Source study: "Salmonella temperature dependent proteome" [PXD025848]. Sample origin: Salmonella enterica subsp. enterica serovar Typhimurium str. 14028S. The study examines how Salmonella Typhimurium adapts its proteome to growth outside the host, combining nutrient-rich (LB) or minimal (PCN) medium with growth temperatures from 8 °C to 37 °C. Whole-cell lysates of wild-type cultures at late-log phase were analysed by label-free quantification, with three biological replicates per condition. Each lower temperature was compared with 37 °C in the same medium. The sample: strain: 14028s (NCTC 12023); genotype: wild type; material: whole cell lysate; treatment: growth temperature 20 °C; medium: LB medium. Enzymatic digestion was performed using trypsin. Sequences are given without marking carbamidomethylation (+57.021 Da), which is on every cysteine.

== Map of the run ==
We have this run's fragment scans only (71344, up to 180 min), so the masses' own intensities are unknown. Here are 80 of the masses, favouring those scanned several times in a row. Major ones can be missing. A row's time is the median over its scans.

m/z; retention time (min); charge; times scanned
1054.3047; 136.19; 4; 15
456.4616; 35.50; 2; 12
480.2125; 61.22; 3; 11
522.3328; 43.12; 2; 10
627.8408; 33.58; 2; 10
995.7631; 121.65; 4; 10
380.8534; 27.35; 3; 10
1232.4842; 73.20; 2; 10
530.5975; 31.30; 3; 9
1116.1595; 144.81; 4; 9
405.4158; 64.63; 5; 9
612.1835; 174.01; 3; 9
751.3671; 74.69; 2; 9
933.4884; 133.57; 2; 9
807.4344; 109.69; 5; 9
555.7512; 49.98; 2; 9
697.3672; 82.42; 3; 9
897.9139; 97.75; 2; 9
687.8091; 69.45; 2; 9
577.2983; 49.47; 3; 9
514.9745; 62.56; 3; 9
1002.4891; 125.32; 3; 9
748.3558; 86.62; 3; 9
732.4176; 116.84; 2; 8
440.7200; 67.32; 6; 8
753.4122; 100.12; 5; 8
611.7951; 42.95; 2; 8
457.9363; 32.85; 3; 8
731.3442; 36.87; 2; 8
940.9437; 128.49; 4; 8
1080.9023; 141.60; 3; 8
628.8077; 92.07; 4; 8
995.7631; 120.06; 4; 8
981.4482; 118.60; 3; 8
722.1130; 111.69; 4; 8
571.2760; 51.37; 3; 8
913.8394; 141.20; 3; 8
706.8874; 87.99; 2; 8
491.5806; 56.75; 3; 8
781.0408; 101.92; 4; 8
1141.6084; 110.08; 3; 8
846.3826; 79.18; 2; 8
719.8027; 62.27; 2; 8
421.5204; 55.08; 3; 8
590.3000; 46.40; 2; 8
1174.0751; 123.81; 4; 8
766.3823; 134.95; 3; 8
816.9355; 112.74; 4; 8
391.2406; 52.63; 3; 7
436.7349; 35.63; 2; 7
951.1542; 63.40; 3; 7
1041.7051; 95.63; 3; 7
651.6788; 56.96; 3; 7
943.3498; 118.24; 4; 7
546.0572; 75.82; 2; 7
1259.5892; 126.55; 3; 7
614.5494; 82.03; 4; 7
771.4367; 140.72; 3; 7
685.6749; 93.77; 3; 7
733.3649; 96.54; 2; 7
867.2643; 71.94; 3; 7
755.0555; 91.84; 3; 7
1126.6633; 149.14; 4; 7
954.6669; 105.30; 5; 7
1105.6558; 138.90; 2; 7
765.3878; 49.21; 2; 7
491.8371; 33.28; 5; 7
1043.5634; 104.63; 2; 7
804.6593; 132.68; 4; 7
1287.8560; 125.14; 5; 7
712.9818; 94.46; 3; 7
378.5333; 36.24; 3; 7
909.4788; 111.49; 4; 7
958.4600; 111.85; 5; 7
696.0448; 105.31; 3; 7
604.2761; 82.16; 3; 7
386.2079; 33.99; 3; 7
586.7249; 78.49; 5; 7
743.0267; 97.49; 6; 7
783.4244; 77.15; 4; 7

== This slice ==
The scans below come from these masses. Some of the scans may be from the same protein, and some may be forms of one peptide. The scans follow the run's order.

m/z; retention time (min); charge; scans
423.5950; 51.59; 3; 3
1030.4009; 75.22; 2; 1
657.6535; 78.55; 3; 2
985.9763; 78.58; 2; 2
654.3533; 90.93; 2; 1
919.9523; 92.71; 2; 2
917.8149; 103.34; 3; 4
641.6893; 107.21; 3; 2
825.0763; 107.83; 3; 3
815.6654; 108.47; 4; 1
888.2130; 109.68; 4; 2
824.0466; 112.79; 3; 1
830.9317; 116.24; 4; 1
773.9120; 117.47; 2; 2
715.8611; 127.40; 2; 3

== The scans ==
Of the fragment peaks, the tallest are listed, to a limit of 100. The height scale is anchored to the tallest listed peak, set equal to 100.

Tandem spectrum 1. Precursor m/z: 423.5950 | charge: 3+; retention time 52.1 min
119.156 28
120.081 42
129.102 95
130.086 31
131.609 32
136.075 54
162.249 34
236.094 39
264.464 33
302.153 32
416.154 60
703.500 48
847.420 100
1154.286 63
Ranking: unknown

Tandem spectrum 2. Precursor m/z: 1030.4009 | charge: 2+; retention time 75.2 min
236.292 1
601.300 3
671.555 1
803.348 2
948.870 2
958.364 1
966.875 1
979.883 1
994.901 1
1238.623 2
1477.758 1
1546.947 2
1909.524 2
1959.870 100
Ranking: no reliable match

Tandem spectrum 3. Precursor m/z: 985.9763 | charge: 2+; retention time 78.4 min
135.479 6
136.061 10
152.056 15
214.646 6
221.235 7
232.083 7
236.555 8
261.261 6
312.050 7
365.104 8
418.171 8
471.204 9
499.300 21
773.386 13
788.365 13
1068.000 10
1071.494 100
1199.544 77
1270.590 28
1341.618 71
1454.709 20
Ranking:
* VSQAMIAAGAPADCEPQVR: 0.90
Source protein: Arginine--tRNA ligase (argS, P0CL51)
Fragment assignments: y(9) = 1071.494, y(11) = 1199.544, y(13) = 1341.618, y(12) = 1270.590, y(4) = 499.300, y(14) = 1454.709, y(6) = 788.365

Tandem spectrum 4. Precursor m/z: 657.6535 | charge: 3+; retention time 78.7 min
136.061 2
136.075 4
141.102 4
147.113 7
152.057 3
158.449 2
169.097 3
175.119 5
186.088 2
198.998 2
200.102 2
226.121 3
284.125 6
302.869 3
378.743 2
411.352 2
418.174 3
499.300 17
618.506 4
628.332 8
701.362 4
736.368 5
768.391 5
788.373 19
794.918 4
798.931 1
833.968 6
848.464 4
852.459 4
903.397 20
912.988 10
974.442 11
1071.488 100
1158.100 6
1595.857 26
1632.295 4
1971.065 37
The same neutral mass as scan 3, at another charge and at about the same time. Recurring here: scan 3's y(4), y(6) and y(9).
Ranking:
* VSQAMIAAGAPADCEPQVR: 0.90
Source protein: Arginine--tRNA ligase (argS, P0CL51)
Fragment assignments: y(9) = 1071.488, y(7) = 903.397, y(6) = 788.373, y(4) = 499.300, y(8) = 974.442, y(5) = 628.332, internal-PAD = 284.125, y(1) = 175.119, b(7) = 701.362, b(2)-H2O = 169.097, internal-PQ = 226.121, internal-SQAM = 418.174, internal-QA = 200.102

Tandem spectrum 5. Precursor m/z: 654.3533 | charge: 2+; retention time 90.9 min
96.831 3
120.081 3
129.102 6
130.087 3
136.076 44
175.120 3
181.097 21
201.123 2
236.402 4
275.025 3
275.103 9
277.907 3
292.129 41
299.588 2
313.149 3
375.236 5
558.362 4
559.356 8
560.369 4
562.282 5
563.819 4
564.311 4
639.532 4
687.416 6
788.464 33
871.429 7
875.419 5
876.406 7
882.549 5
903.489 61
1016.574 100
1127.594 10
Ranking:
* YQIDTQALSLR: 0.99
Source protein: Co-chaperone protein HscB (hscB, Q8ZN41)
Fragment assignments: y(9) = 1016.574, y(8) = 903.489, imm. Y = 136.076, b(2) = 292.129, y(7) = 788.464, b(2)-NH3 = 275.103, y(5) = 559.356, y(6) = 687.416, y(3) = 375.236, y(10)-NH3^2 = 564.311, y(10)-H2O^2 = 563.819, y(1) = 175.120, internal-LS = 201.123

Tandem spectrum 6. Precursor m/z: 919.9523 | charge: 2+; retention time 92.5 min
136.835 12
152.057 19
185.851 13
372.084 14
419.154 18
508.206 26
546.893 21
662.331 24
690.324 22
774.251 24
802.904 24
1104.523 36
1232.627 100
Ranking:
* AYSDAVKDDVLEMNIR: 0.90
Source protein: Probable quinol monooxygenase YgiN (ygiN, A0A0F6B6V9)
Fragment assignments: y(10) = 1232.627, b(5) = 508.206, y(14)^2 = 802.904, y(5) = 662.331, b(4)-H2O = 419.154

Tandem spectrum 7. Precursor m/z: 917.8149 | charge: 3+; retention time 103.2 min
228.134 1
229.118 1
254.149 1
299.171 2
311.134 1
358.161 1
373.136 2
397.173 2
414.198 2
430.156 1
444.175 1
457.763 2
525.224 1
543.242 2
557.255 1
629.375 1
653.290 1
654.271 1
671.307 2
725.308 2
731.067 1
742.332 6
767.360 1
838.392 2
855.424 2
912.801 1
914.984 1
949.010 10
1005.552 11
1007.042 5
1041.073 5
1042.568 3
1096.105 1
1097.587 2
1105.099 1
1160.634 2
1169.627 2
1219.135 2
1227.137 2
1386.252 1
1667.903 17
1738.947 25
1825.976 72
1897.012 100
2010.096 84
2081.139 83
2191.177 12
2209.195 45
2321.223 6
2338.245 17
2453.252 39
Ranking:
* ANIDEQALASAPVIISEDREAQLAAR: 0.90
Source protein: Arginine--tRNA ligase (argS, P0CL51)
Fragment assignments: y(18) = 1897.012, y(19) = 2010.096, y(20) = 2081.139, y(17) = 1825.976, y(21) = 2209.195, y(23) = 2453.252, y(16) = 1738.947, y(15) = 1667.903, y(22) = 2338.245, y(21)-H2O = 2191.177, y(19)^2 = 1005.552, y(18)^2 = 949.010, b(7) = 742.332, y(22)-NH3 = 2321.223, y(20)^2 = 1041.073, y(23)^2 = 1227.137, b(3) = 299.171, internal-DEQ = 373.136, y(22)^2 = 1169.627, b(5) = 543.242, b(4) = 414.198, b(4)-NH3 = 397.173, b(8) = 855.424, b(7)-NH3 = 725.308, y(8)^2 = 457.763, b(6) = 671.307, b(8)-NH3 = 838.392, b(6)-NH3 = 654.271, y(21)^2 = 1105.099, y(21)-H2O^2 = 1096.105, internal-IDE = 358.161, y(6) = 629.375, internal-DEQA = 444.175, b(5)-H2O = 525.224, b(6)-H2O = 653.290, internal-NI = 228.134, internal-ID = 229.118

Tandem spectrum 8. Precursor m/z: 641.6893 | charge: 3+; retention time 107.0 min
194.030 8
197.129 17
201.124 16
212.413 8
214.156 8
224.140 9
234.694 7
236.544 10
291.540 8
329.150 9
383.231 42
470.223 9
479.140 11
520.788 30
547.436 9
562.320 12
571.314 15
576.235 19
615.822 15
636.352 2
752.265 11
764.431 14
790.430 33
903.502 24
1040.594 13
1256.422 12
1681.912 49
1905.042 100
Ranking:
* QLAEQVLTHLDLSGIASK: 0.90
Source protein: Arginine--tRNA ligase (argS, P0CL51)
Fragment assignments: y(16) = 1681.912, y(8) = 790.430, y(10)^2 = 520.788, y(4)-NH3^2 = 201.124, y(11)^2 = 571.314, b(11)-H2O^2 = 615.822, b(7)-H2O = 764.431, y(6) = 562.320, b(2)-H2O = 224.140, a(2) = 214.156

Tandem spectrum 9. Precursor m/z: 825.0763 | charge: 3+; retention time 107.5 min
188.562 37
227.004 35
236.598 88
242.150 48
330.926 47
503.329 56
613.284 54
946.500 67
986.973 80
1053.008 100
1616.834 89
Ranking:
* LQQMVEQLDNAAWDAAADTVRK: 0.60
Source protein: Co-chaperone protein HscB (hscB, Q8ZN41), if the peptide is right
Fragment assignments: y(15) = 1616.834, y(18)^2 = 986.973, y(9) = 946.500, y(4) = 503.329, b(2) = 242.150

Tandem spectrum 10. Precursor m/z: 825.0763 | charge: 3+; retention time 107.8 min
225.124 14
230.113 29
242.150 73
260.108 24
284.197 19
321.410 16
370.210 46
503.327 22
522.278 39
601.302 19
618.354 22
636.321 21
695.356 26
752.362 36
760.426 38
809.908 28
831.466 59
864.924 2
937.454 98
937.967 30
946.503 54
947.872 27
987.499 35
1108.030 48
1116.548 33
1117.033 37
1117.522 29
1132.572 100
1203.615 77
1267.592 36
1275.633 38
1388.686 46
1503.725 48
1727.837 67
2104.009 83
Ranking:
* LQQMVEQLDNAAWDAAADTVRK: 0.99
Source protein: Co-chaperone protein HscB (hscB, Q8ZN41)
Fragment assignments: y(10) = 1132.572, y(17)^2 = 937.454, y(19) = 2104.009, y(11) = 1203.615, b(2) = 242.150, y(16)-NH3 = 1727.837, y(8) = 831.466, y(9) = 946.503, y(14) = 1503.725, y(20)-NH3^2 = 1108.030, b(3) = 370.210, y(13) = 1388.686, y(7) = 760.426, y(14)^2 = 752.362, y(20)^2 = 1116.548, internal-QM = 260.108, y(4) = 503.327, y(5) = 618.354, b(2)-NH3 = 225.124

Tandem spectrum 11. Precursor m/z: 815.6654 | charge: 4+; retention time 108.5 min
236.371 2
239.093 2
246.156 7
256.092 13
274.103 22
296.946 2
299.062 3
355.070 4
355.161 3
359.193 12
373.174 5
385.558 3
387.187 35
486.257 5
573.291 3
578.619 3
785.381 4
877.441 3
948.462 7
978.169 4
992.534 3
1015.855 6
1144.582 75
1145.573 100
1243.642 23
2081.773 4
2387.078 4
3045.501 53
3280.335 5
Ranking: unassigned
Part of the spectrum fits: DSAIVPVYYYVNAR, 2+, precursor 815.42. Ions: y(2) = 246.156, b(3) = 274.103, b(4) = 387.187, b(5) = 486.257, y(7) = 948.462, y(9) = 1144.582, y(10) = 1243.642

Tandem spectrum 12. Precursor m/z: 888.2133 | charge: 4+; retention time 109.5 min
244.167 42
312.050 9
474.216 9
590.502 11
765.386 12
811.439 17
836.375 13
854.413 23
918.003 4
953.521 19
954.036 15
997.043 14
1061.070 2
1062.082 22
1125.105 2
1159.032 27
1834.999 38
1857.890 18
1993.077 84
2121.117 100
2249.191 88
Ranking:
* FAN(deam)GTQAQQLAAVQQSATINQAWQTLRHPLTR: 0.50
Source protein: Co-chaperone protein HscB (hscB, Q8ZN41), if the peptide is right
Fragment assignments: y(18) = 2121.117, y(19) = 2249.191, y(17) = 1993.077, y(15) = 1834.999, y(16)^2 = 953.521, y(17)^2 = 997.043, y(15)^2 = 918.003, y(18)^2 = 1061.070, y(19)^2 = 1125.105

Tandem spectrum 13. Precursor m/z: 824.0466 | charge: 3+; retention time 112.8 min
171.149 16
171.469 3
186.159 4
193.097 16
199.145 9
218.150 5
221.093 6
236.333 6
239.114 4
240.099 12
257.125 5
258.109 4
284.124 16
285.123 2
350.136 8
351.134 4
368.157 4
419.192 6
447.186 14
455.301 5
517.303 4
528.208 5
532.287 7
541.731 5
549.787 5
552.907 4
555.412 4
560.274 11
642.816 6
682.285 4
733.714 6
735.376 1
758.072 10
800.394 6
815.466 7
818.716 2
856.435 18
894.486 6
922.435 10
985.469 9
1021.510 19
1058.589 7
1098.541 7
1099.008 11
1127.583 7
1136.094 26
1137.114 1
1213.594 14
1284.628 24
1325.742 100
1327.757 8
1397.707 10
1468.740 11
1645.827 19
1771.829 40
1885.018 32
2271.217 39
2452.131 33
Ranking:
* QQQENAGDMALADLEGFYRDAK: 0.99
Source protein: Arginine--tRNA ligase (argS, P0CL51)
Fragment assignments: y(16) = 1771.829, y(11) = 1284.628, y(7) = 856.435, y(10) = 1213.594, b(2)-NH3 = 240.099, y(20)-NH3^2 = 1099.008, y(13) = 1468.740, y(12) = 1397.707, y(8) = 985.469, y(9) = 1098.541, y(14)^2 = 800.394, y(11)^2 = 642.816, y(2) = 218.150, b(2) = 257.125, y(9)^2 = 549.787, b(3)-NH3 = 368.157, b(6)-NH3 = 682.285, b(2)-H2O = 239.114
Likely also present: GYEFINDIKGGVIPGEYIPAVDKGIQEQLK, 4+, precursor 823.44. Ions: b(2) = 221.093, b(3) = 350.136, y(7) = 815.466, y(9) = 1058.589, y(12) = 1325.742, y(17) = 1885.018

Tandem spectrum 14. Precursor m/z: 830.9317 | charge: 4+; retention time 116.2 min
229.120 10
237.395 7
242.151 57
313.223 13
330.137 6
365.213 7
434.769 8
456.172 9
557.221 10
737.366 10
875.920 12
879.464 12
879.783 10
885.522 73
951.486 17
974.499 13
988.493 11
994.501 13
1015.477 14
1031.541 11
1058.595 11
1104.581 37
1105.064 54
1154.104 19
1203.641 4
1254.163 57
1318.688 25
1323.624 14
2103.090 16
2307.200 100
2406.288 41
Ranking:
* GLAVESEGATVVFLDEFKNKEGDPMGVIIQK: 0.60
Source protein: Arginine--tRNA ligase (argS, P0CL51), if the peptide is right
Fragment assignments: y(20) = 2307.200, y(8) = 885.522, y(22)^2 = 1254.163, b(3) = 242.151, y(21) = 2406.288, y(19)^2 = 1104.581, y(20)^2 = 1154.104, b(25)-H2O^2 = 1323.624, y(17)^2 = 974.499, internal-VE = 229.120, y(21)^2 = 1203.641

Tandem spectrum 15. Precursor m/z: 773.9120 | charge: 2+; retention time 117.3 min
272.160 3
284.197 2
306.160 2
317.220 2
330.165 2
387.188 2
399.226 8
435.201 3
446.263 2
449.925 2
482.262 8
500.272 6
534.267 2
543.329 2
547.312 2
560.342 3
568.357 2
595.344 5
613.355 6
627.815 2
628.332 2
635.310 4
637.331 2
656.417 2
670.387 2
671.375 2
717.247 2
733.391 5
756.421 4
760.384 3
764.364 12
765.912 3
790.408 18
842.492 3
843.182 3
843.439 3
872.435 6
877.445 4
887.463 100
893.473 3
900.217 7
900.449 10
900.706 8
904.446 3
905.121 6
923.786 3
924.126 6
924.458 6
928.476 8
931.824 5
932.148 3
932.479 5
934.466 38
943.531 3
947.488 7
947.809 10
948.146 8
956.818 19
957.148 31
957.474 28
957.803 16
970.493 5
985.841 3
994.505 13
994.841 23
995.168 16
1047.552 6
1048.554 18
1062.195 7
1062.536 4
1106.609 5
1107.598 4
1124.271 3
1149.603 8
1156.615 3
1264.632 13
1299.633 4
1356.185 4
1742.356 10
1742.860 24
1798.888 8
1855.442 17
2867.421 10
Ranking:
* LGLDTLGIETVERM: 0.99
Source protein: Arginine--tRNA ligase (argS, P0CL51)
Fragment assignments: y(8) = 934.466, y(6) = 764.364, b(4) = 399.226, b(5)-H2O = 482.262, b(5) = 500.272, b(6) = 613.355, y(9) = 1047.552, b(6)-H2O = 595.344, y(7) = 877.445, y(3) = 435.201, y(4) = 534.267, y(2) = 306.160, b(3) = 284.197
Likely also present: LASGLYTWLPTGLR, 2+, precursor 774.43. Ions: b(3) = 272.160, y(5) = 543.329, y(7) = 842.492, y(8) = 943.531

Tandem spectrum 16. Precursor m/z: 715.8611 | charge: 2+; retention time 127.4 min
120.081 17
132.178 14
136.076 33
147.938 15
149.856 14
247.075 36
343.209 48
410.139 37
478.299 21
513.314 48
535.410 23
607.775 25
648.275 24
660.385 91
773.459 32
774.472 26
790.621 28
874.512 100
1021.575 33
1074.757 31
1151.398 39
Ranking:
* MDYFTLFGLPAR: 0.99
Source protein: Co-chaperone protein HscB (hscB, Q8ZN41)
Fragment assignments: y(8) = 874.512, y(6) = 660.385, y(5) = 513.314, y(3) = 343.209, b(3) = 410.139, b(2) = 247.075, imm. Y = 136.076, y(9) = 1021.575, y(7) = 773.459, imm. F = 120.081

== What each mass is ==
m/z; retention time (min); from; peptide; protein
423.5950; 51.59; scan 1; not assigned; -
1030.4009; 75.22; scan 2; not assigned; -
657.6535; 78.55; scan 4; VSQAMIAAGAPADCEPQVR; argS
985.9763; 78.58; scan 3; VSQAMIAAGAPADCEPQVR; argS
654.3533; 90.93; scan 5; YQIDTQALSLR; hscB
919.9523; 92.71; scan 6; AYSDAVKDDVLEMNIR; ygiN
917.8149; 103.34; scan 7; ANIDEQALASAPVIISEDREAQLAAR; argS
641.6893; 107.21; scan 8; QLAEQVLTHLDLSGIASK; argS
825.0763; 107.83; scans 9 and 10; LQQMVEQLDNAAWDAAADTVRK; hscB
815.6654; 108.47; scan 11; not assigned; -
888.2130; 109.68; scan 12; FAN(deam)GTQAQQLAAVQQSATINQAWQTLRHPLTR (uncertain); hscB, if the peptide is right
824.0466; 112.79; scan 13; QQQENAGDMALADLEGFYRDAK; argS
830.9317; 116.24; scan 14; GLAVESEGATVVFLDEFKNKEGDPMGVIIQK (uncertain); argS, if the peptide is right
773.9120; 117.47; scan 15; LGLDTLGIETVERM; argS
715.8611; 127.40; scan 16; MDYFTLFGLPAR; hscB

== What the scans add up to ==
- Scans 3, 4, 7, 8, 13 and 15: 5 peptides of Arginine--tRNA ligase (argS, P0CL51). These scans cover residues 11-29, 57-74, 176-197, 474-499 and 564-577 of its 577 residues. Scan 14 may belong here too.
- Scans 5, 10 and 16: 3 peptides of Co-chaperone protein HscB (hscB, Q8ZN41). These scans cover residues 1-23 and 129-150 of its 171 residues. Scans 9 and 12 may belong here too.